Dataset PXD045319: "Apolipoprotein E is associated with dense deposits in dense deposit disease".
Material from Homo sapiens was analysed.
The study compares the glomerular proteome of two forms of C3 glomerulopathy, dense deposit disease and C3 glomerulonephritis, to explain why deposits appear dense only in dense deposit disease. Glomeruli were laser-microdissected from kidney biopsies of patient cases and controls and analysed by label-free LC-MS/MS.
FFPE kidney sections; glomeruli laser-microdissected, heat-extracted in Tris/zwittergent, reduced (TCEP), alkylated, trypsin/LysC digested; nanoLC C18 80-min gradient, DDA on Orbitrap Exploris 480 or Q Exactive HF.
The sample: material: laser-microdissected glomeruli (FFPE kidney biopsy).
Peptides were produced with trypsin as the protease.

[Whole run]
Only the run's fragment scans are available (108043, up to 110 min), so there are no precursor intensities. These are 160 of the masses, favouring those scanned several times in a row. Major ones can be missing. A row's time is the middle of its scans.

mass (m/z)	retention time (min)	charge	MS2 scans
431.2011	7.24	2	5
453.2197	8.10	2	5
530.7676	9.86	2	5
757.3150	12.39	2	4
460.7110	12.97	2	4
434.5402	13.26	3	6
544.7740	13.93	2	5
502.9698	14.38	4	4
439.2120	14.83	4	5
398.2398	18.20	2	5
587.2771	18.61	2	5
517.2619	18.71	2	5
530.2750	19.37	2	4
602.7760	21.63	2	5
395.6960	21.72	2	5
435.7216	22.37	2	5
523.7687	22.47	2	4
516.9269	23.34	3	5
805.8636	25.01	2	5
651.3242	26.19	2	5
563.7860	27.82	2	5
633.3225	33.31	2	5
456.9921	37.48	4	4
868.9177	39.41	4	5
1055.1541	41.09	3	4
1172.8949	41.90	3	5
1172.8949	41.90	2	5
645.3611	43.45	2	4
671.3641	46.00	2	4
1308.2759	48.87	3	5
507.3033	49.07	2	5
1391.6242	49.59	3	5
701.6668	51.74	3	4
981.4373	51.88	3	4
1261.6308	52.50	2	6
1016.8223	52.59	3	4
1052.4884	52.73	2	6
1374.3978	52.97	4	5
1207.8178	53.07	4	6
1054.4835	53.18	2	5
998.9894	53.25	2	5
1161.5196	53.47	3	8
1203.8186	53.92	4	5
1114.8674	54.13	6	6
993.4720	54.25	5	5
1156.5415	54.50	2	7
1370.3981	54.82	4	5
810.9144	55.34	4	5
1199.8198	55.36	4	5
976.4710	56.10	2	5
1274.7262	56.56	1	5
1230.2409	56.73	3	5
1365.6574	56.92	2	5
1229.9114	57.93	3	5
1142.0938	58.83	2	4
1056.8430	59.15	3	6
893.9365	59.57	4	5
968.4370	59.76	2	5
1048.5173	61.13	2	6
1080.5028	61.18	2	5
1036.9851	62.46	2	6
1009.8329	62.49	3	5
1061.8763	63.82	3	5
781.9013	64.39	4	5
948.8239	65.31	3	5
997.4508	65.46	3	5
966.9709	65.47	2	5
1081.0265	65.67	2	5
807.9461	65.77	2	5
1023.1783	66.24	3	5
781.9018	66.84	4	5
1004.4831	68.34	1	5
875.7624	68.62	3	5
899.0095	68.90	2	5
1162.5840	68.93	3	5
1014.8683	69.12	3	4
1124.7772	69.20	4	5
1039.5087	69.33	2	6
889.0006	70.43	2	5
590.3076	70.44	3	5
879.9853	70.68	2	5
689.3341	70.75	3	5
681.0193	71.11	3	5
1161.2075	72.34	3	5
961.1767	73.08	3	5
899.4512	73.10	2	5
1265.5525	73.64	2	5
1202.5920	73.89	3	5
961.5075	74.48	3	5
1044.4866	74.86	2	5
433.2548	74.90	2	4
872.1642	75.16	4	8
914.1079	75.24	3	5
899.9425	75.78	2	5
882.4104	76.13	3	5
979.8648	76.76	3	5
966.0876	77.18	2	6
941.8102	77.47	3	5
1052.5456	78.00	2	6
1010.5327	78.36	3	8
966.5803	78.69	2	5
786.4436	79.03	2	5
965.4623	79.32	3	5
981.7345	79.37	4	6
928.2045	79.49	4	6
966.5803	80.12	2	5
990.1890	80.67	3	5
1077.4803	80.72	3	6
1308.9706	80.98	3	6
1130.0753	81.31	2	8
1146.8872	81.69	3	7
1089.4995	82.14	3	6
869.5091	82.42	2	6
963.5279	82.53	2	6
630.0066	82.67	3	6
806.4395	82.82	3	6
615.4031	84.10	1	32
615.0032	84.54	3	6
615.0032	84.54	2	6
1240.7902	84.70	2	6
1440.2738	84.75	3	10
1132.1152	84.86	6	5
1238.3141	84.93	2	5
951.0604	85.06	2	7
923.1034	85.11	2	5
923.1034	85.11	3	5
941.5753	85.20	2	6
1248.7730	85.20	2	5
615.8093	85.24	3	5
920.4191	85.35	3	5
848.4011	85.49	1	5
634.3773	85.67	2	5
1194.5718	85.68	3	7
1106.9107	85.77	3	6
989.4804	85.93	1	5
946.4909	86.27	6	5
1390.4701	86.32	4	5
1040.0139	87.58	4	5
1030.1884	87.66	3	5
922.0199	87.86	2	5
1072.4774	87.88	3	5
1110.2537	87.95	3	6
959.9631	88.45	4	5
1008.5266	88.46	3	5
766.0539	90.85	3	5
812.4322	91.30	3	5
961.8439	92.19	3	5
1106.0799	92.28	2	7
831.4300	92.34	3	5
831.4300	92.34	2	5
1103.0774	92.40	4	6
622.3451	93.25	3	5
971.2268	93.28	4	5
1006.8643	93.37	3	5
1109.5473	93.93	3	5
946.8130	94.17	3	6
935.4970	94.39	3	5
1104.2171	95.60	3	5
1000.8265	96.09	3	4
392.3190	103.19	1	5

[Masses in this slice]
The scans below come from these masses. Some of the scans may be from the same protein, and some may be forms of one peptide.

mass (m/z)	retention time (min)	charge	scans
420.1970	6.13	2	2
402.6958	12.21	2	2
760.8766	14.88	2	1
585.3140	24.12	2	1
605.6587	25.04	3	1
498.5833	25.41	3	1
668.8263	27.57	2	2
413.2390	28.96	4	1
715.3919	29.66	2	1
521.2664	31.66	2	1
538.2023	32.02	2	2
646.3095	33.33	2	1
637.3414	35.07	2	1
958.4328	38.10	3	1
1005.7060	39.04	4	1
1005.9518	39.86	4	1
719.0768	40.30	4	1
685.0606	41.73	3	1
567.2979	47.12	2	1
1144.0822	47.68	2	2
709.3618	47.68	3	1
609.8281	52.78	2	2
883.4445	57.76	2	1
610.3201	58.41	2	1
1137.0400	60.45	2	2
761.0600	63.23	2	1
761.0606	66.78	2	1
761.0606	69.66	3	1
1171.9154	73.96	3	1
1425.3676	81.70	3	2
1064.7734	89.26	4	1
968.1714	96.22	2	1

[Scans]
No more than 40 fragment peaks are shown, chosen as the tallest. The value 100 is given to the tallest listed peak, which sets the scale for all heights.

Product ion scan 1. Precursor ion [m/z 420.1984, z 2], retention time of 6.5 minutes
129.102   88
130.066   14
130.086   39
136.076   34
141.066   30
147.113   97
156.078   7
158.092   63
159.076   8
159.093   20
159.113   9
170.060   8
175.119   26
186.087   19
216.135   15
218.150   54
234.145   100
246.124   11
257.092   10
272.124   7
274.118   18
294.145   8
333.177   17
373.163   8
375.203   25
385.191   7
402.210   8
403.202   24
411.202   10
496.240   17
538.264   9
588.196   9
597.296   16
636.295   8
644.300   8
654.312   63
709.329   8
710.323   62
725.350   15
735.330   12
Proposed peptide: NAGTYDAK
Confidence: confident
Other candidates: none close
Marked peaks:
y_1+ +K	147.113
y_2+ +A	218.150
y_3+ +D	333.177
y_4+ +Y	496.240
y_5+ +T	597.296
y_6+ +G	654.312
y_7+ +A	725.350
b_2+ +NA	186.087
y_1-H2O+	129.102
y_1-NH3+	130.086
y_6-H2O+	636.295
a_2+	158.092
internal GT-H2O	141.066
internal GT	159.076
Y immonium	136.076

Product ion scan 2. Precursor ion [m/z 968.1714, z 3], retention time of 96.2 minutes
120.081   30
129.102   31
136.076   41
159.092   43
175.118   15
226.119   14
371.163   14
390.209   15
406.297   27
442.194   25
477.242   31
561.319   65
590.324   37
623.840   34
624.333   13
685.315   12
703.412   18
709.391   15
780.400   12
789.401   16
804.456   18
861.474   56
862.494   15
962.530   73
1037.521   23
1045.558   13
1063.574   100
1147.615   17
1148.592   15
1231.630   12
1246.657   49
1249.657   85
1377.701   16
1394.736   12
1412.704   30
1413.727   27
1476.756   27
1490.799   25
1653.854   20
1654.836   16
Proposed peptide: KFSLDDLLTNVMLYWTTGTIISSQR
Confidence: confident
Other candidates: none close
Marked peaks:
y_1+ +R	175.118
y_3+ +SQ	390.209
y_4+ +S	477.242
y_5+ +I	590.324
y_6+ +I	703.412
y_7+ +T	804.456
y_8+ +G	861.474
y_9+ +T	962.530
y_10+ +T	1063.574
y_11+ +W	1249.657
y_12+ +Y	1412.704
b_10+	1147.615
b_11+ +V	1246.657
b_11++	623.840
b_12+ +M	1377.701
b_13+ +L	1490.799
b_14+ +Y	1653.854
y_10-H2O+	1045.558
y_11-H2O+	1231.630
b_20-NH3++	1148.592
F immonium	120.081
Y immonium	136.076
W immonium	159.092

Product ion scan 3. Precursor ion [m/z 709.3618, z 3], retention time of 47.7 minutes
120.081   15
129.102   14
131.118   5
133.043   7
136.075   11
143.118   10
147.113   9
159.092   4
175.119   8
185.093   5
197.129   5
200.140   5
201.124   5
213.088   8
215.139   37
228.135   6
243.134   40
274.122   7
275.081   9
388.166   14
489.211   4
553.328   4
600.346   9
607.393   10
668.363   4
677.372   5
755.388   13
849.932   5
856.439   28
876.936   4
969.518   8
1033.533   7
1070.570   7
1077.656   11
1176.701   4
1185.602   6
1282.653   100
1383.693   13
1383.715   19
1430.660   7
Proposed peptide: LEIC(cam)NLTPDTLTSDTYK(me)K
Confidence: fairly confident
Other candidates: none close
Marked peaks:
y_1+ +K	147.113
y_4+ +TYK(me)	553.328
y_5+ +D	668.363
y_6+ +S	755.388
y_7+ +T	856.439
y_8+ +L	969.518
y_9+ +T	1070.570
y_10+ +D	1185.602
y_11+ +P	1282.653
y_12+ +T	1383.693
b_2+ +LE	243.134
y_1-H2O+	129.102
y_15-H2O++	876.936
a_2+	215.139
internal PD-CO	185.093
internal NL-CO	200.140
internal PD	213.088
internal NL	228.135
internal IC(cam)	274.122
internal C(cam)N	275.081
internal IC(cam)N	388.166
internal C(cam)NLT	489.211
C(cam) immonium	133.043
Y immonium	136.075

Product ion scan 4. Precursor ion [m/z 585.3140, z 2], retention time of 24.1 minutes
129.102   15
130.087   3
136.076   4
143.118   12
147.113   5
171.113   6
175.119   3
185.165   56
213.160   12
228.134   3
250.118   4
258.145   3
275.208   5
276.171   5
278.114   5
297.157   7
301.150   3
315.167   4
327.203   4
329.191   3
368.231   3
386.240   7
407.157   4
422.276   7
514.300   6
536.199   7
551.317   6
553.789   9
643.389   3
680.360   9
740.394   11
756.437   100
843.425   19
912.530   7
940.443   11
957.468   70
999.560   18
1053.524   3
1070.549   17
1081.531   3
Proposed peptide: VINYEEFKK
Confidence: confident
Other candidates: none close
Marked peaks:
y_1+ +K	147.113
y_2+ +K	275.208
y_3+ +F	422.276
y_4+ +E	551.317
y_5+ +E	680.360
y_6+ +Y	843.425
y_7+ +N	957.468
y_8+ +I	1070.549
b_2+ +VI	213.160
b_3+ +N	327.203
y_1-H2O+	129.102
y_1-NH3+	130.087
y_7-NH3+	940.443
y_8-NH3+	1053.524
a_2+	185.165
internal IN	228.134
internal NY-CO	250.118
internal FK	276.171
internal NY	278.114
internal NYE	407.157
internal NYEE	536.199
Y immonium	136.076

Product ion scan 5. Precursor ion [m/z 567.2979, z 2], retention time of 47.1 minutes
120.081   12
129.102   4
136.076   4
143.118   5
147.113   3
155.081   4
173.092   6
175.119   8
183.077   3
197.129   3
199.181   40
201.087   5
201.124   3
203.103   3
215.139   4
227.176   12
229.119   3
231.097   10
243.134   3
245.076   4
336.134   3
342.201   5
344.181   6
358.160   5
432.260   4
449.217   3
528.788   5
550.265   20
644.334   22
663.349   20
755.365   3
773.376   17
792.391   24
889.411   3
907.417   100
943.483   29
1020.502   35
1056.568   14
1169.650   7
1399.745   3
Proposed peptide: no peptide assigned

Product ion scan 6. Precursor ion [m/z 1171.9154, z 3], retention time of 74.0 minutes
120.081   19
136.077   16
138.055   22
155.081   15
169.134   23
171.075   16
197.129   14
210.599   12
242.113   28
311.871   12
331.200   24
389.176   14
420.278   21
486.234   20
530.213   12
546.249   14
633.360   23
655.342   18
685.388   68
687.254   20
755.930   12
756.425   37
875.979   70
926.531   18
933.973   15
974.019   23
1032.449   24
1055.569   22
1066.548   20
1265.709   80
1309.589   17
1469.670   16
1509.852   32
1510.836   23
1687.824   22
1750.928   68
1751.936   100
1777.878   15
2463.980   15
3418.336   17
Proposed peptide: EEGPYEVEVTYDGVPVPGSPFPLEAVAPTK(fo)PSK
Confidence: doubtful
Other candidates: none close
Marked peaks:
y_3+ +PSK	331.200
y_6+ +PTK(fo)	685.388
y_7+ +A	756.425
y_9+ +AV	926.531
y_10+ +E	1055.569
y_12+ +PL	1265.709
y_12++	633.360
y_14+ +PF	1509.852
y_17+ +PGS	1750.928
y_17++	875.979
y_19++ +PV	974.019
b_9+	1032.449
b_6-H2O+	687.254
internal GP	155.081
internal VP-CO	169.134
internal VP	197.129
internal PGS	242.113
internal PGSPF	486.234
internal PFPLEA	655.342
F immonium	120.081
Y immonium	136.077
y_17+ isotope	1751.936

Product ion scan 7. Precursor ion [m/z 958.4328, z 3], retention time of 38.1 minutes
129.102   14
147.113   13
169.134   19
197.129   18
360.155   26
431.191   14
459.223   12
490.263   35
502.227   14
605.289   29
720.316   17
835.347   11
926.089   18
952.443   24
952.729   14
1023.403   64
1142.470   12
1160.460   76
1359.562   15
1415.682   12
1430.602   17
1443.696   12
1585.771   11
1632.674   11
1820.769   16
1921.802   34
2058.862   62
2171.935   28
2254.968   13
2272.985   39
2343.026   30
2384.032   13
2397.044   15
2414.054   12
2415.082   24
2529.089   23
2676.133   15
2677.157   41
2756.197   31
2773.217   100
Proposed peptide: VPFDAATLHTSTAMAAQHGMDDDGTGQK
Confidence: confident
Other candidates: none close
Marked peaks:
y_1+ +K	147.113
y_5+	490.263
y_6+ +D	605.289
y_7+ +D	720.316
y_8+ +D	835.347
y_10+ +GM	1023.403
y_11+ +H	1160.460
y_13+ +AQ	1359.562
y_14+ +A	1430.602
y_16+ +AM	1632.674
y_18+ +ST	1820.769
y_19+ +T	1921.802
y_20+ +H	2058.862
y_21+ +L	2171.935
y_22+ +T	2272.985
y_24+ +AA	2415.082
y_26+ +FD	2677.157
b_2+ +VP	197.129
b_4+ +FD	459.223
b_14+	1443.696
b_16+ +AA	1585.771
b_23+	2384.032
y_1-H2O+	129.102
y_22-H2O+	2254.968
y_24-H2O+	2397.044
y_27-H2O+	2756.197
a_2+	169.134
internal PFD	360.155
internal PFDA	431.191
internal PFDAA	502.227

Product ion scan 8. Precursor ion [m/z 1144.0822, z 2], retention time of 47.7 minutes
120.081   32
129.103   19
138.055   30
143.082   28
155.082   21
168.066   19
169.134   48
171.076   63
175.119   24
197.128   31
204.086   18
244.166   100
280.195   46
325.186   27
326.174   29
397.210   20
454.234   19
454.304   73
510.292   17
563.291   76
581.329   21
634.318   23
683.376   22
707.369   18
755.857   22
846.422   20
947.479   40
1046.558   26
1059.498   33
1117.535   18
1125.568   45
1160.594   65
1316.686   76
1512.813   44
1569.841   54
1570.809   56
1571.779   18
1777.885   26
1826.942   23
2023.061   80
Proposed peptide: YTPVQ(deam)QGPVGVNVTYGGDPIPK
Confidence: leaning
Other candidates: YTPVQQ(deam)GPVGVNVTYGGDPIPK - doubtful
The doubt is over which residue is modified.
Marked peaks (best match):
y_2+ +PK	244.166
y_4+ +PI	454.304
y_7+ +GGD	683.376
y_9+ +TY	947.479
y_10+ +V	1046.558
y_11+ +N	1160.594
y_13+ +GV	1316.686
y_15+ +PV	1512.813
y_16+ +G	1569.841
y_18+ +Q(deam)Q	1826.942
y_20+ +PV	2023.061
y_1-H2O+	129.103
internal GP	155.082
internal PV-CO	169.134
internal PV	197.128
internal PVQ(deam)	326.174
internal PVQ(deam)Q	454.234

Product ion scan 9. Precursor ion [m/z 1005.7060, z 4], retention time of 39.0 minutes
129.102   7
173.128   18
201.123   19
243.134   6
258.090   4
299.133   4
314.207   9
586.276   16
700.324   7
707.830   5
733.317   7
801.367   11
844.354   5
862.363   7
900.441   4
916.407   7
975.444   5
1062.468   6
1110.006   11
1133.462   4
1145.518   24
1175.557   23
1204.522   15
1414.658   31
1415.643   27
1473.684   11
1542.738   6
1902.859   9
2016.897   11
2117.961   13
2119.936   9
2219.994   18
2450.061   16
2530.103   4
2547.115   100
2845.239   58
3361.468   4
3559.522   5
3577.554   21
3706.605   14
Proposed peptide: SLLESEDC(cam)KLPSNPC(cam)ATTNAC(cam)EKPIGSC(cam)VTNPC(cam)GPR
Confidence: confident
Other candidates: none close
Marked peaks:
y_5+	586.276
y_6+ +N	700.324
y_7+ +T	801.367
y_8+ +V	900.441
y_11+ +GSC(cam)	1204.522
y_13+ +PI	1414.658
y_13++	707.830
y_14+ +K	1542.738
y_16++ +C(cam)E	916.407
y_18+ +NA	2016.897
y_20++ +TT	1110.006
y_21++ +A	1145.518
y_22+ +C(cam)	2450.061
y_23+ +P	2547.115
y_26+ +PSN	2845.239
y_30+	3361.468
y_32+ +SE	3577.554
y_33+ +E	3706.605
b_2+ +SL	201.123
b_3+ +L	314.207
b_9+	1062.468
b_10+ +L	1175.557
b_13+ +PSN	1473.684
b_17+	1902.859
b_19+ +TN	2117.961
y_23-NH3+	2530.103
y_32-H2O+	3559.522
a_2+	173.128
internal LE	243.134
internal PC(cam)	258.090
internal PSN	299.133

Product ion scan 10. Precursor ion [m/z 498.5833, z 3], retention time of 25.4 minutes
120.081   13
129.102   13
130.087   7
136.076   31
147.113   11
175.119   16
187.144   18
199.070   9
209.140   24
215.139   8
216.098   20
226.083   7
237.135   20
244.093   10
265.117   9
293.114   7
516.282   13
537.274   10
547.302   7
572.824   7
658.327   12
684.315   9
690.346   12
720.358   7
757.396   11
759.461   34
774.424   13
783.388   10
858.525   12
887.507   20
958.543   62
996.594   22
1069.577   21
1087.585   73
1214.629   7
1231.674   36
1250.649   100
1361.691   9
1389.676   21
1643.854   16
Proposed peptide: NQ(deam)YEALVETNRR
Confidence: fairly confident
Other candidates: N(deam)QYEALVETNRR - doubtful
The doubt is over which residue is modified.
Marked peaks (best match):
y_1+ +R	175.119
y_6+	774.424
y_7+ +L	887.507
y_8+ +A	958.543
y_9+ +E	1087.585
y_10+ +Y	1250.649
y_11++ +Q(deam)	690.346
b_2+ +NQ(deam)	244.093
y_5-NH3+	658.327
y_6-NH3+	757.396
y_9-H2O+	1069.577
y_11-H2O+	1361.691
b_2-H2O+	226.083
a_2+	216.098
internal Q(deam)Y-CO	265.117
internal Q(deam)Y	293.114
Y immonium	136.076

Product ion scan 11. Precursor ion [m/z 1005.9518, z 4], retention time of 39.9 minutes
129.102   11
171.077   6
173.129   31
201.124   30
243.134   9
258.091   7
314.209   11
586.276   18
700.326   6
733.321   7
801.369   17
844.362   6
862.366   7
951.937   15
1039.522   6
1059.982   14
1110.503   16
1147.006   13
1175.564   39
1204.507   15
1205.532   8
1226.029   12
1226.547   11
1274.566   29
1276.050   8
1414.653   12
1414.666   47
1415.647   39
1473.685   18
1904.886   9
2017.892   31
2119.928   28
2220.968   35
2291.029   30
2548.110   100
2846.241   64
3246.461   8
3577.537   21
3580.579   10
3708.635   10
Compared with scan 9, the neutral mass is about 0.98 Da heavier. Shared peaks include scan 9's b_3+, b_10+, b_13+, y_5+, y_6+, y_7+, y_11+ and y_13+. Shifted by that mass, divided by the ion's charge: scan 9's y_18+ to 2017.892, y_20++ to 1110.503, y_23+ to 2548.110, y_26+ to 2846.241.
Proposed peptide: SLLESEDC(cam)KLPSNPC(cam)ATTN(deam)AC(cam)EKPIGSC(cam)VTNPC(cam)GPR
Confidence: fairly confident
Other candidates: none close
Marked peaks:
y_5+	586.276
y_6+ +N	700.326
y_7+ +T	801.369
y_11+	1204.507
y_13+ +PI	1414.653
y_18+	2017.892
y_20++ +TT	1110.503
y_21+ +A	2291.029
y_22++ +C(cam)	1226.029
y_23+ +P	2548.110
y_23++	1274.566
y_26+ +PSN	2846.241
b_2+ +SL	201.124
b_3+ +L	314.209
b_10+	1175.564
b_13+ +PSN	1473.685
b_17++	951.937
b_19++ +TN(deam)	1059.982
a_2+	173.129
internal LE	243.134
internal PC(cam)	258.091

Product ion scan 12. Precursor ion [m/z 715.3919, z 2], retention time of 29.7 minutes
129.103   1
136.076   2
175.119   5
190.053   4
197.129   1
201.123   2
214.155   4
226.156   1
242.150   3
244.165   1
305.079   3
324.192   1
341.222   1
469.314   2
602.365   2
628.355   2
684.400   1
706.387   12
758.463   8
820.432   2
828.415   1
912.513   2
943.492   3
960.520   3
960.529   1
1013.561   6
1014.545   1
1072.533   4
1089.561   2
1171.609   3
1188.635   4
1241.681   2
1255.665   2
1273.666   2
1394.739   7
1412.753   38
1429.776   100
Proposed peptide: QLVESDINSLRR
Confidence: fairly confident
Other candidates: none close
Marked peaks:
y_1+ +R	175.119
y_6+	758.463
y_8+ +SD	960.520
y_9+ +E	1089.561
y_10+ +V	1188.635
b_2+ +QL	242.150
b_3+ +V	341.222
b_11+	1255.665
y_5-NH3+	628.355
y_8-NH3+	943.492
y_9-NH3+	1072.533
y_10-NH3+	1171.609
b_3-NH3+	324.192
a_2+	214.155
precursor-H2O++	706.387
precursor+	1429.776

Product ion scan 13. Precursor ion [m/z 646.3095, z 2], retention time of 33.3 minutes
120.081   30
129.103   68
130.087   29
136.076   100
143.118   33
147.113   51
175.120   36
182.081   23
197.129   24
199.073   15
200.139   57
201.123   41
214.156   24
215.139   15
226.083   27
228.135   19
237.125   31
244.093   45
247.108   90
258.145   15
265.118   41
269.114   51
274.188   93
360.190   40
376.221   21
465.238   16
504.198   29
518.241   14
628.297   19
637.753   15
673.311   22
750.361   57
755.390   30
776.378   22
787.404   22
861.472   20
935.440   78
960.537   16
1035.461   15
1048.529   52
Proposed peptide: ENLGQGWMTQK
Confidence: confident
Other candidates: none close
Marked peaks:
y_1+ +K	147.113
y_3+ +TQ	376.221
y_6+ +GWM	750.361
y_8+ +GQ	935.440
y_9+ +L	1048.529
b_2+ +EN	244.093
y_1-H2O+	129.103
y_1-NH3+	130.087
y_2-NH3+	258.145
b_2-H2O+	226.083

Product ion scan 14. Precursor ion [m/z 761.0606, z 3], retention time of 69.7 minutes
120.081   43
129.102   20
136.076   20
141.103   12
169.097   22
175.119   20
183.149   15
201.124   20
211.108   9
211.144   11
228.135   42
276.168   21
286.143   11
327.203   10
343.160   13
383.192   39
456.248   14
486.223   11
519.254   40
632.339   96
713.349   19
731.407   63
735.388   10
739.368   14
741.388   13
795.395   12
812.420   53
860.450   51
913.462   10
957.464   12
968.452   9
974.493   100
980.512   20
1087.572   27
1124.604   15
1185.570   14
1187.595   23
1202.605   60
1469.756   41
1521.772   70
Proposed peptide: LNVEVDAAPAVDLNQ(deam)VLNETR
Confidence: confident
Other candidates: none close
Marked peaks:
y_1+ +R	175.119
y_2+ +T	276.168
y_4+ +NE	519.254
y_5+ +L	632.339
y_6+ +V	731.407
y_7+ +Q(deam)	860.450
y_8+ +N	974.493
y_9+ +L	1087.572
y_10+ +D	1202.605
y_13+ +PAV	1469.756
y_13++	735.388
y_17++	913.462
b_2+ +LN	228.135
b_3+ +V	327.203
b_4+ +E	456.248
b_7+ +VDA	741.388
b_8+ +A	812.420
b_10+ +PA	980.512
y_8-NH3+	957.464
y_10-NH3+	1185.570
b_2-NH3+	211.108
b_8-NH3+	795.395
internal AP-CO	141.103
internal AP	169.097
internal VDA	286.143
internal NVE	343.160
internal PAVD	383.192

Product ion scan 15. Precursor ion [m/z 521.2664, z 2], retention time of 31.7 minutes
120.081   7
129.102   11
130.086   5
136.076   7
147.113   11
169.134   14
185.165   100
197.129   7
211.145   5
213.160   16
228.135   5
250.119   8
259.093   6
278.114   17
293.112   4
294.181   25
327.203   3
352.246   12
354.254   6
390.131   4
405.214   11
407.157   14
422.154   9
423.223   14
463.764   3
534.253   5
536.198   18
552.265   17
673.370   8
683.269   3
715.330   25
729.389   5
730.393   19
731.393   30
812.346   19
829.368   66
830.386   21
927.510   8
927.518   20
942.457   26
Against scan 4, this peptide measures about 128.10 Da lighter. Recurring here: that scan's b_2+, b_3+ and y_1+. Moved by the same mass: scan 4's y_3+ to 294.181 (y_2+ here), y_4+ to 423.223 (y_3+ here), y_5+ to 552.265 (y_4+ here), y_6+ to 715.330 (y_5+ here), y_7+ to 829.368 (y_6+ here).
Proposed peptide: VINYEEFK
Confidence: confident
Other candidates: none close
Marked peaks:
y_1+ +K	147.113
y_2+ +F	294.181
y_3+ +E	423.223
y_4+ +E	552.265
y_5+ +Y	715.330
y_6+ +N	829.368
y_7+ +I	942.457
b_2+ +VI	213.160
b_3+ +N	327.203
y_1-H2O+	129.102
y_1-NH3+	130.086
y_3-H2O+	405.214
y_4-H2O+	534.253
y_6-NH3+	812.346
a_2+	185.165
internal IN	228.135
internal NY-CO	250.119
internal EE	259.093
internal NY	278.114
internal YE	293.112
internal NYE	407.157
internal YEE	422.154
internal NYEE	536.198
F immonium	120.081
Y immonium	136.076

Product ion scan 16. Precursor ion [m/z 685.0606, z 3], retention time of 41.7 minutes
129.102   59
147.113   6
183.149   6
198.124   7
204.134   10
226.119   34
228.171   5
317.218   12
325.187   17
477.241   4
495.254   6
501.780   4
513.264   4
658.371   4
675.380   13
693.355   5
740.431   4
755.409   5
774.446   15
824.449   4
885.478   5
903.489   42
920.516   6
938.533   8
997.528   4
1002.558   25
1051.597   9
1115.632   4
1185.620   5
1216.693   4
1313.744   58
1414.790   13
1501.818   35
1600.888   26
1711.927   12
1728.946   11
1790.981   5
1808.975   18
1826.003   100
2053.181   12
Proposed peptide: KVPQVSTPTLVEVSRS(fo)LGK
Confidence: tentative
Other candidates: KVPQVSTPTLVEVS(fo)RSLGK - tentative
The doubt is over which residue is modified.
Marked peaks (best match):
y_1+ +K	147.113
y_2+ +G	204.134
y_3+ +L	317.218
y_6+ +SRS(fo)	675.380
y_7+ +V	774.446
y_8+ +E	903.489
y_9+ +V	1002.558
y_9++	501.780
y_10+ +L	1115.632
y_11+ +T	1216.693
y_12+ +P	1313.744
y_13+ +T	1414.790
y_14+ +S	1501.818
y_15+ +V	1600.888
y_16+ +Q	1728.946
y_17+ +P	1826.003
b_2+ +KV	228.171
b_7+	740.431
b_9+ +PT	938.533
y_1-H2O+	129.102
y_8-H2O+	885.478
y_16-NH3+	1711.927
y_17-NH3+	1808.975
b_9-H2O+	920.516
internal PQ-CO	198.124
internal PQ	226.119
internal VPQ	325.187
internal PQVST	513.264

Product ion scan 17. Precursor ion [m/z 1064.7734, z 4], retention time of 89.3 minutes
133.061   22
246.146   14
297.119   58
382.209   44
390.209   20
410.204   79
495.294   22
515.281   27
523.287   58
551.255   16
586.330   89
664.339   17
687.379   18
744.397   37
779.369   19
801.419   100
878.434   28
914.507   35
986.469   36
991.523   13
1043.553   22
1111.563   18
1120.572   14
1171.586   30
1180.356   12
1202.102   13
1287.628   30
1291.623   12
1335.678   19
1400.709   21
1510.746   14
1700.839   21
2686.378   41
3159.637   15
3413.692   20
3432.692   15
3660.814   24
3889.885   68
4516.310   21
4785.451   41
Proposed peptide: (pyro)-QGQIIYNWQGAQSTQDEVAASAILTAQLDEELGGTPVQSR
Confidence: fairly confident
Other candidates: none close
Marked peaks:
y_3+ +QSR	390.209
y_5+ +PV	586.330
y_6+ +T	687.379
y_7+ +G	744.397
y_8+ +G	801.419
y_9+ +L	914.507
y_10+ +E	1043.553
y_12+ +DE	1287.628
y_13+ +L	1400.709
y_16+ +TAQ	1700.839
b_3+ +(pyro)-QGQ	297.119
b_4+ +I	410.204
b_5+ +I	523.287
b_8+ +YNW	986.469
y_14-H2O+	1510.746
a_4+	382.209
a_5+	495.294

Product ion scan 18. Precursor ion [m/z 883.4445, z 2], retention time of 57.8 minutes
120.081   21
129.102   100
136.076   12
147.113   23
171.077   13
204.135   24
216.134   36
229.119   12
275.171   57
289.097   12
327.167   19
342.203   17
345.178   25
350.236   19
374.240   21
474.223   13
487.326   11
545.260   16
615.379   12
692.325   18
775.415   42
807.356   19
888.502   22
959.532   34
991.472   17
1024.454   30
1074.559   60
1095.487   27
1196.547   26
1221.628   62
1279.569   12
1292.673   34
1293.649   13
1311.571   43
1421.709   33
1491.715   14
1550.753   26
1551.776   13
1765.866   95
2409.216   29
Proposed peptide: SKEEAFDAIC(cam)QLVAGK
Confidence: confident
Other candidates: none close
Marked peaks:
y_1+ +K	147.113
y_2+ +G	204.135
y_3+ +A	275.171
y_4+ +V	374.240
y_5+ +L	487.326
y_6+ +Q	615.379
y_7+ +C(cam)	775.415
y_8+ +I	888.502
y_9+ +A	959.532
y_10+ +D	1074.559
y_11+ +F	1221.628
y_12+ +A	1292.673
y_13+ +E	1421.709
y_14+ +E	1550.753
b_2+ +SK	216.134
b_3+ +E	345.178
b_4+ +E	474.223
b_5+ +A	545.260
b_6+ +F	692.325
b_7+ +D	807.356
b_9+ +AI	991.472
b_11+ +C(cam)Q	1279.569
b_13+ +LV	1491.715
y_1-H2O+	129.102
b_3-H2O+	327.167
internal C(cam)Q	289.097
F immonium	120.081
Likely also present: LDILDTAGQEEFGAMR (2+), giving b_2+ 229.119, b_3+ 342.203, y_9+ 1024.454, y_10+ 1095.487, y_12+ 1311.571

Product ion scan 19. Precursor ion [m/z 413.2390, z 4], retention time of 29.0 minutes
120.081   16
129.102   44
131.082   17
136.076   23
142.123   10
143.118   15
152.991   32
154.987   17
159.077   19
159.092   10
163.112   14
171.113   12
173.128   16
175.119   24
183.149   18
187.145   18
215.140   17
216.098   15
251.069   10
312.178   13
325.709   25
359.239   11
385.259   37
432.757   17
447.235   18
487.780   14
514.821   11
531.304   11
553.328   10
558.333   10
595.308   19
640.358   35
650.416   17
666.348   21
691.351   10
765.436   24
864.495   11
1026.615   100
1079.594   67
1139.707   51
Proposed peptide: LTGVSISQVN(deam)HKPLR
Confidence: confident
Other candidates: none close
Marked peaks:
y_1+ +R	175.119
y_3+ +PL	385.259
y_5+ +HK	650.416
y_5++	325.709
y_6+ +N(deam)	765.436
y_7+ +V	864.495
y_7++	432.757
y_9+ +SQ	1079.594
y_11++ +SI	640.358
b_2+ +LT	215.140
y_9-H2O++	531.304
b_6-H2O+	553.328
a_2+	187.145

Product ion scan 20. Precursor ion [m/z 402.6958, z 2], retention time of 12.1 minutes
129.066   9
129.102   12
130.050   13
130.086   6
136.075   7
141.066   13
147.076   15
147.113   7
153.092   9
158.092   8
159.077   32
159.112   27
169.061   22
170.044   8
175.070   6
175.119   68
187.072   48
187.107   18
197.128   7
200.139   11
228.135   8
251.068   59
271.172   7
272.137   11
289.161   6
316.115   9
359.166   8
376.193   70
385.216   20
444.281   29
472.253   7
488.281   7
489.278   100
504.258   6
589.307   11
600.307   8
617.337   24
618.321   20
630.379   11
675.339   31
Proposed peptide: (ac)-SGELSNR
Confidence: confident
Other candidates: none close
Marked peaks:
y_1+ +R	175.119
y_2+ +N	289.161
y_3+ +S	376.193
y_4+ +L	489.278
y_5+ +E	618.321
y_6+ +G	675.339
b_1+ +(ac)-S	130.050
b_2+ +G	187.072
b_3+ +E	316.115
y_1-NH3+	158.092
y_2-NH3+	272.137
y_3-NH3+	359.166
y_4-NH3+	472.253
y_5-H2O+	600.307
b_2-H2O+	169.061
a_2+	159.077

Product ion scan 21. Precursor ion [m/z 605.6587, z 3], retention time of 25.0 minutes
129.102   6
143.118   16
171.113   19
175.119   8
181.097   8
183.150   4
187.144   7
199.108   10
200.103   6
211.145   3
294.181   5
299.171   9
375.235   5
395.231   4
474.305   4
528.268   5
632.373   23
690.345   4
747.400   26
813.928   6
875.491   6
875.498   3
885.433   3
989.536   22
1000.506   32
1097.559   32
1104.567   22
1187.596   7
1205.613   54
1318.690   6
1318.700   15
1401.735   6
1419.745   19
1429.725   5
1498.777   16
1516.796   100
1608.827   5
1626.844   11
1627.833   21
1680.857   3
Proposed peptide: VAQPTITDNKDGTVTVR
Confidence: confident
Other candidates: none close
Marked peaks:
y_1+ +R	175.119
y_3+ +TV	375.235
y_4+ +V	474.305
y_6+ +GT	632.373
y_7+ +D	747.400
y_8+ +K	875.491
y_9+ +N	989.536
y_10+ +D	1104.567
y_11+ +T	1205.613
y_12+ +I	1318.700
y_13+ +T	1419.745
y_14+ +P	1516.796
b_2+ +VA	171.113
b_3+ +Q	299.171
y_11-H2O+	1187.596
y_13-H2O+	1401.735
y_14-H2O+	1498.777
y_15-H2O+	1626.844
y_15-NH3+	1627.833
y_15-H2O++	813.928
a_2+	143.118
internal PT-H2O	181.097
internal PT	199.108
internal AQ	200.103
internal PTITD	528.268

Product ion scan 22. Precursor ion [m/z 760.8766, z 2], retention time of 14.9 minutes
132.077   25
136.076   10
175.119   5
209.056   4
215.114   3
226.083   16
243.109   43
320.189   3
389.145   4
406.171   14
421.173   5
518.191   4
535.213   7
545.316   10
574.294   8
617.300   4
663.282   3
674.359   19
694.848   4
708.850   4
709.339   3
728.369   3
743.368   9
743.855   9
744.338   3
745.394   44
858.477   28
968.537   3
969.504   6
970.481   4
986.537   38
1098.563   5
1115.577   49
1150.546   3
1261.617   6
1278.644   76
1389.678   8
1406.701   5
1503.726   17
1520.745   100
Proposed peptide: NQYEALVET(fo)NRR
Confidence: doubtful
Other candidates: none close
Marked peaks:
y_1+ +R	175.119
y_8+	986.537
y_9+ +E	1115.577
y_10+ +Y	1278.644
y_11+ +Q	1406.701
b_2+ +NQ	243.109
b_3+ +Y	406.171
b_4+ +E	535.213
y_8-H2O+	968.537
y_8-NH3+	969.504
y_9-NH3+	1098.563
y_10-NH3+	1261.617
y_11-NH3+	1389.678
y_11-H2O++	694.848
b_2-NH3+	226.083
b_3-NH3+	389.145
b_4-NH3+	518.191
a_2+	215.114
precursor+	1520.745
internal QYE	421.173
Y immonium	136.076

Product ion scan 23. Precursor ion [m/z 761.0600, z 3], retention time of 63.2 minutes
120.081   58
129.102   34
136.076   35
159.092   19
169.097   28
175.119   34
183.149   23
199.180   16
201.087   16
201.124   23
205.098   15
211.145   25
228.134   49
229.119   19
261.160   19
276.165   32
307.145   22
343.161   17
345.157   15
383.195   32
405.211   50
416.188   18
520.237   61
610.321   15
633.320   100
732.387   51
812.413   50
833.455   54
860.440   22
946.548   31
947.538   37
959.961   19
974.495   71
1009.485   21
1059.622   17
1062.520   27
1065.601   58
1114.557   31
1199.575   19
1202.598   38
The same precursor as scan 14, but 6 min earlier. A modification may sit on another residue here, which would move the fragments between the two sites. Recurring here: that scan's b_2+, b_8+, y_1+, y_2+, y_7+, y_8+ and y_10+.
Proposed peptide: LNVEVDAAPAVDLNQVLN(deam)ETR
Confidence: confident
Other candidates: none close
Marked peaks:
y_1+ +R	175.119
y_2+ +T	276.165
y_3+ +E	405.211
y_4+ +N(deam)	520.237
y_5+ +L	633.320
y_6+ +V	732.387
y_7+ +Q	860.440
y_8+ +N	974.495
y_10+ +DL	1202.598
b_2+ +LN	228.134
b_8+	812.413
internal AP	169.097
internal VE-CO	201.124
internal VE	229.119
internal NVE	343.161
internal PAVDLN	610.321

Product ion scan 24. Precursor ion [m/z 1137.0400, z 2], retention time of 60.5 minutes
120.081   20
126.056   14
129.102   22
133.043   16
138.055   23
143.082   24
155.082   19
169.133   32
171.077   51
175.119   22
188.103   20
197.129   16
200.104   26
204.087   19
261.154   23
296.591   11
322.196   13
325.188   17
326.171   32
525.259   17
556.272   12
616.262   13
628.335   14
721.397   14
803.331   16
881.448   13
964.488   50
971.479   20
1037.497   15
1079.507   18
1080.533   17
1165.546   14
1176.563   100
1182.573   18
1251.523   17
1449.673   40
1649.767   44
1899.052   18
Proposed peptide: AQPVQ(deam)VAEGSEPDGFWEALGGK
Confidence: fairly confident
Other candidates: none close
Marked peaks:
y_3+ +GGK	261.154
y_9+	964.488
y_10+ +D	1079.507
y_11+ +P	1176.563
y_14+ +GSE	1449.673
y_16+ +AE	1649.767
y_20++	1037.497
b_2+ +AQ	200.104
b_5+ +PVQ(deam)	525.259
b_9+	881.448
y_1-H2O+	129.102
internal PV-CO	169.133
internal PV	197.129
internal QPV	325.188
internal PVQ(deam)	326.171
F immonium	120.081

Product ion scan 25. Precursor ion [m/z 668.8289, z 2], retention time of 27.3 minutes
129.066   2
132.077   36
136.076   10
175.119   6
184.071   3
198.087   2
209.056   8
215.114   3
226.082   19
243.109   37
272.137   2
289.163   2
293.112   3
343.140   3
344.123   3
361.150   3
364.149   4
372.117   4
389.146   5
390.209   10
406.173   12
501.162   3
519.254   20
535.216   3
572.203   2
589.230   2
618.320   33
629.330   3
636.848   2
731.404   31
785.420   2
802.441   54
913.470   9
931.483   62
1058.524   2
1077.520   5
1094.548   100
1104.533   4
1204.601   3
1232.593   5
Proposed peptide: NQYEALVETNR
Confidence: confident
Other candidates: none close
Marked peaks:
y_1+ +R	175.119
y_2+ +N	289.163
y_3+ +T	390.209
y_4+ +E	519.254
y_5+ +V	618.320
y_6+ +L	731.404
y_7+ +A	802.441
y_8+ +E	931.483
y_9+ +Y	1094.548
b_2+ +NQ	243.109
b_3+ +Y	406.173
b_4+ +E	535.216
y_2-NH3+	272.137
y_7-NH3+	785.420
y_8-H2O+	913.470
y_9-NH3+	1077.520
y_10-H2O+	1204.601
b_2-NH3+	226.082
b_3-NH3+	389.146
b_5-NH3+	589.230
a_2+	215.114
internal YE	293.112
internal YEA	364.149
Y immonium	136.076

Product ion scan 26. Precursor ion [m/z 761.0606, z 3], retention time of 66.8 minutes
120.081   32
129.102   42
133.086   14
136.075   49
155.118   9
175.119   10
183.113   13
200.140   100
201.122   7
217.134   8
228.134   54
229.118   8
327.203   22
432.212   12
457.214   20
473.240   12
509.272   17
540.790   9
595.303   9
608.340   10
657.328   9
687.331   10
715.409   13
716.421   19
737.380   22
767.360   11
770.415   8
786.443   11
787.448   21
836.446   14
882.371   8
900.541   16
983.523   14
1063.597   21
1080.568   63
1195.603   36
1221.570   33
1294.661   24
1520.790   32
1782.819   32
Proposed peptide: none found

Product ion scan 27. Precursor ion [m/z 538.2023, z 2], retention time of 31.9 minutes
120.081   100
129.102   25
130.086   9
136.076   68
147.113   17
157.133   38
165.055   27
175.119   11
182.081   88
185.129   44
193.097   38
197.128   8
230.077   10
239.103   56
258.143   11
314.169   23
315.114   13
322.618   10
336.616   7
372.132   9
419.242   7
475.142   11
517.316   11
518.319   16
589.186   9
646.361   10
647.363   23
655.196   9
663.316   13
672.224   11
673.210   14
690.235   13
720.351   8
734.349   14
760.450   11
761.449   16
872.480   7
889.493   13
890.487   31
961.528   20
Proposed peptide: C(cam)GPC(cam)NTFGY
Confidence: confident
Other candidates: none close
Marked peaks:
y_1+ +Y	182.081
y_2+ +G	239.103
b_3+ +C(cam)GP	315.114
b_4+ +C(cam)	475.142
b_5+ +N	589.186
b_6+ +T	690.235
b_6-H2O+	672.224
b_6-NH3+	673.210
internal PC(cam)N	372.132
F immonium	120.081
Y immonium	136.076

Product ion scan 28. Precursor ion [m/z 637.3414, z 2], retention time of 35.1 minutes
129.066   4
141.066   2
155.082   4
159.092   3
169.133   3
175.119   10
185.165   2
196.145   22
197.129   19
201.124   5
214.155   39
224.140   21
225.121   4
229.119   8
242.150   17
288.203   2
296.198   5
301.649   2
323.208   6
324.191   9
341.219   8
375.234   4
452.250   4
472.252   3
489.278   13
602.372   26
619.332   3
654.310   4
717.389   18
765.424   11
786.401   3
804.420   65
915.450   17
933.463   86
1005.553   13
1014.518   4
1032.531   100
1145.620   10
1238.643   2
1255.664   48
Relative to scan 12, the neutral mass is about 156.10 Da lighter. Shared peaks include that scan's b_2+, b_3+ and y_1+. Moved by the same mass: scan 12's y_8+ to 804.420 (y_7+ here), y_9+ to 933.463 (y_8+ here), y_10+ to 1032.531 (y_9+ here).
Proposed peptide: QLVESDINSLR
Confidence: confident
Other candidates: none close
Marked peaks:
y_1+ +R	175.119
y_2+ +L	288.203
y_3+ +S	375.234
y_4+ +N	489.278
y_6+ +DI	717.389
y_7+ +S	804.420
y_8+ +E	933.463
y_9+ +V	1032.531
y_10+ +L	1145.620
b_2+ +QL	242.150
b_3+ +V	341.219
y_4-NH3+	472.252
y_8-H2O+	915.450
y_9-H2O+	1014.518
b_2-H2O+	224.140
b_2-NH3+	225.121
b_3-H2O+	323.208
b_3-NH3+	324.191
b_4-H2O+	452.250
b_6-H2O+	654.310
a_2+	214.155
internal SL	201.124
internal VE	229.119

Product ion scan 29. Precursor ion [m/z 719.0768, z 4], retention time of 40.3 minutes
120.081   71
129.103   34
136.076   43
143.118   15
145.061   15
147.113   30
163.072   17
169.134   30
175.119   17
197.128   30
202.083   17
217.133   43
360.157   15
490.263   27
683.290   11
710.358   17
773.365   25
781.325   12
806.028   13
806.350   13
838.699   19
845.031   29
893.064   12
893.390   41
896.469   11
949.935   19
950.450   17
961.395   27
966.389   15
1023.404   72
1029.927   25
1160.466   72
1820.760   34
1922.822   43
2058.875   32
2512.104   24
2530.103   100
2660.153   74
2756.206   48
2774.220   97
Same neutral mass as scan 7, at another charge, but 2 min later. Shared peaks include that scan's b_2+, y_1+, y_5+, y_10+, y_11+, y_18+ and y_20+.
Proposed peptide: VPFDAATLHTSTAMAAQHGMDDDGTGQK
Confidence: fairly confident
Other candidates: none close
Marked peaks:
y_1+ +K	147.113
y_5+	490.263
y_9+	966.389
y_10+ +G	1023.404
y_11+ +H	1160.466
y_15++	781.325
y_18+ +STA	1820.760
y_19++ +T	961.395
y_20+ +H	2058.875
y_20++	1029.927
y_25+	2530.103
y_26+++ +F	893.064
y_27+ +P	2774.220
b_2+ +VP	197.128
y_1-H2O+	129.103
y_25-H2O+	2512.104
y_26-NH3+	2660.153
y_27-H2O+	2756.206
a_2+	169.134
internal PFD	360.157
F immonium	120.081

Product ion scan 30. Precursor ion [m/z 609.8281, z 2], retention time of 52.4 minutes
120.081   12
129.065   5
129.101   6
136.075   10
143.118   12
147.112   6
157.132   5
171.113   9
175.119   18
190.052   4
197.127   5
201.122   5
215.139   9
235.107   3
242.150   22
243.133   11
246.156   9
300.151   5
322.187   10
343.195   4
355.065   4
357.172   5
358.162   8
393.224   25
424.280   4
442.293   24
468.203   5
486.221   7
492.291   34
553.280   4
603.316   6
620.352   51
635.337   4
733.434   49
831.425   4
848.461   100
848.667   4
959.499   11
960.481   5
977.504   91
Proposed peptide: AGLEDLQVAFR
Confidence: confident
Other candidates: none close
Marked peaks:
y_1+ +R	175.119
y_2+ +F	322.187
y_3+ +A	393.224
y_4+ +V	492.291
y_5+ +Q	620.352
y_6+ +L	733.434
y_7+ +D	848.461
y_8+ +E	977.504
b_2+ +AG	129.065
b_3+ +L	242.150
b_5+ +ED	486.221
y_8-H2O+	959.499
y_8-NH3+	960.481
internal GL-CO	143.118
internal GL	171.113
internal LE-CO	215.139
internal LE	243.133
internal LED	358.162
F immonium	120.081

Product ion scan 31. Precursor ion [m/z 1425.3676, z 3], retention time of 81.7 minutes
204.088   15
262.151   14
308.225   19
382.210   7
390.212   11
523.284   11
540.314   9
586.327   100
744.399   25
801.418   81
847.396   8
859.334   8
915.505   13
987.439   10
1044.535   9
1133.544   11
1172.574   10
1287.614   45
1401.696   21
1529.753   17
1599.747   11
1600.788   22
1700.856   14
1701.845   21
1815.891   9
Compared with scan 17, the neutral mass is about 18.02 Da heavier. Recurring here: scan 17's y_3+, y_5+, y_7+, y_8+ and y_12+.
Proposed peptide: QGQIIYNWQGAQSTQDEVAASAILTAQ(deam)LDEELGGTPVQSR
Confidence: tentative
Other candidates: none close
Marked peaks:
y_2+ +SR	262.151
y_3+ +Q	390.212
y_5+ +PV	586.327
y_7+ +GT	744.399
y_8+ +G	801.418
y_11+ +EEL	1172.574
y_12+ +D	1287.614
y_14+ +Q(deam)L	1529.753
y_15+ +A	1600.788
y_16+ +T	1701.845
b_5+	540.314
b_5-NH3+	523.284

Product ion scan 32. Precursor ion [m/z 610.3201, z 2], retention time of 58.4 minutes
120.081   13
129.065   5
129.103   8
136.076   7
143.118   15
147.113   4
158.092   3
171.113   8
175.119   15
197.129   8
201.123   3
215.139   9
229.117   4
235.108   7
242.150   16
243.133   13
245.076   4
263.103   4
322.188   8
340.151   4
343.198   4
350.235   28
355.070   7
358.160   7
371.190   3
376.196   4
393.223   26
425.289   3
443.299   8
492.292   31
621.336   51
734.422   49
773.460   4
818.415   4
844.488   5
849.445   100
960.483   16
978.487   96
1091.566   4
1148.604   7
Compared with scan 30, this peptide measures about 0.98 Da heavier. Shared peaks include scan 30's b_2+, b_3+, y_1+, y_2+, y_3+ and y_4+. Moved by the same mass: scan 30's y_5+ to 621.336, y_6+ to 734.422, y_7+ to 849.445, y_8+ to 978.487.
Proposed peptide: AGLEDLQ(deam)VAFR
Confidence: confident
Other candidates: none close
Marked peaks:
y_1+ +R	175.119
y_2+ +F	322.188
y_3+ +A	393.223
y_4+ +V	492.292
y_5+ +Q(deam)	621.336
y_6+ +L	734.422
y_7+ +D	849.445
y_8+ +E	978.487
y_9+ +L	1091.566
y_10+ +G	1148.604
b_2+ +AG	129.065
b_3+ +L	242.150
b_4+ +E	371.190
y_1-NH3+	158.092
y_3-NH3+	376.196
y_8-H2O+	960.483
a_4+	343.198
internal GL-CO	143.118
internal GL	171.113
internal DL-CO	201.123
internal LE-CO	215.139
internal DL	229.117
internal LE	243.133
internal ED	245.076
internal LED-H2O	340.151
internal LED	358.160
F immonium	120.081

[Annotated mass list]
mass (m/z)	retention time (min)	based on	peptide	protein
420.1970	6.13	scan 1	NAGTYDAK	TPPP3
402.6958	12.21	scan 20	(ac)-SGELSNR	AIF1L (or a close relative)
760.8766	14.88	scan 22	NQYEALVET(fo)NRR (only a guess)	KRT33B (or a close relative), a contaminant, if the peptide is right
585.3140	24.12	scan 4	VINYEEFKK	TPPP3
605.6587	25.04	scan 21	VAQPTITDNKDGTVTVR	FLNA
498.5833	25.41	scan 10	NQ(deam)YEALVETNRR (site uncertain)	KRT33B (or a close relative), a contaminant
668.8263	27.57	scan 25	NQYEALVETNR	KRT33B (or a close relative), a contaminant
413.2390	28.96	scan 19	LTGVSISQVN(deam)HKPLR	FLOT1
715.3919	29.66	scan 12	QLVESDINSLRR	KRT33B (or a close relative), a contaminant
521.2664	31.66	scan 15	VINYEEFK	TPPP3
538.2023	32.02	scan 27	C(cam)GPC(cam)NTFGY	KRT33B (or a close relative), a contaminant
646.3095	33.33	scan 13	ENLGQGWMTQK	EPHX1
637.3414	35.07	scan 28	QLVESDINSLR	KRT33B (or a close relative), a contaminant
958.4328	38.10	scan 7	VPFDAATLHTSTAMAAQHGMDDDGTGQK	GSN
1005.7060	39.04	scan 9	SLLESEDC(cam)KLPSNPC(cam)ATTNAC(cam)EKPIGSC(cam)VTNPC(cam)GPR	KRT33B (or a close relative), a contaminant
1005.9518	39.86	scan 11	SLLESEDC(cam)KLPSNPC(cam)ATTN(deam)AC(cam)EKPIGSC(cam)VTNPC(cam)GPR	KRT33B (or a close relative), a contaminant
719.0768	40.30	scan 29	VPFDAATLHTSTAMAAQHGMDDDGTGQK	GSN
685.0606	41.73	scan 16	KVPQVSTPTLVEVSRS(fo)LGK (site uncertain)	ALB of Bos taurus, a contaminant
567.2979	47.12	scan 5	unlabelled	-
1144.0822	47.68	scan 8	YTPVQ(deam)QGPVGVNVTYGGDPIPK (site uncertain)	FLNA
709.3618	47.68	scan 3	LEIC(cam)NLTPDTLTSDTYK(me)K	CAPN2
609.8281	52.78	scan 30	AGLEDLQVAFR	CALML5, a contaminant
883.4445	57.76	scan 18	SKEEAFDAIC(cam)QLVAGK	TPPP3
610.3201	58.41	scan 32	AGLEDLQ(deam)VAFR	CALML5, a contaminant
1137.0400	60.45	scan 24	AQPVQ(deam)VAEGSEPDGFWEALGGK	GSN
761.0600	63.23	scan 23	LNVEVDAAPAVDLNQVLN(deam)ETR	KRT33B (or a close relative), a contaminant
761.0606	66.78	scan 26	unlabelled	-
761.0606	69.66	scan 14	LNVEVDAAPAVDLNQ(deam)VLNETR	KRT33B (or a close relative), a contaminant
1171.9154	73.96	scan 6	EEGPYEVEVTYDGVPVPGSPFPLEAVAPTK(fo)PSK (only a guess)	FLNA, if the peptide is right
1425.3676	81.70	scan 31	QGQIIYNWQGAQSTQDEVAASAILTAQ(deam)LDEELGGTPVQSR (uncertain)	GSN, if the peptide is right
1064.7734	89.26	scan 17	(pyro)-QGQIIYNWQGAQSTQDEVAASAILTAQLDEELGGTPVQSR	GSN
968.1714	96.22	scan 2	KFSLDDLLTNVMLYWTTGTIISSQR	EPHX1

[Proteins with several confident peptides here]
- Scans 1, 4, 15 and 18: 4 peptides of Tubulin polymerization-promoting protein family member 3 (TPPP3, Q9BW30). These scans cover residues 69-77, 91-106 and 166-173 of its 176 residues.
- Scans 2 and 13: 2 peptides of Epoxide hydrolase 1 (EPHX1, P07099). These scans cover residues 348-372 and 376-386 of its 455 residues.
- Scans 7, 17, 24 and 29: 3 peptides of Gelsolin (GSN, P06396). These scans cover residues 420-447, 486-525 and 627-648 of its 782 residues. Scan 31 may belong here too.
- Scans 8 and 21: 2 peptides of Filamin-A (FLNA, P21333). These scans cover residues 937-958 and 1815-1831 of its 2647 residues. Scan 6 may belong here too.
- Scans 9, 10, 11, 12, 14, 23, 25, 27 and 28: 7 peptides of Keratin, type I cuticular Ha3-II (KRT33B, Q14525), a common contaminant. These scans cover residues 153-164, 209-241, 358-393 and 396-404 of its 404 residues. 1 of the peptides could also come from a close relative. Scan 22 may belong here too.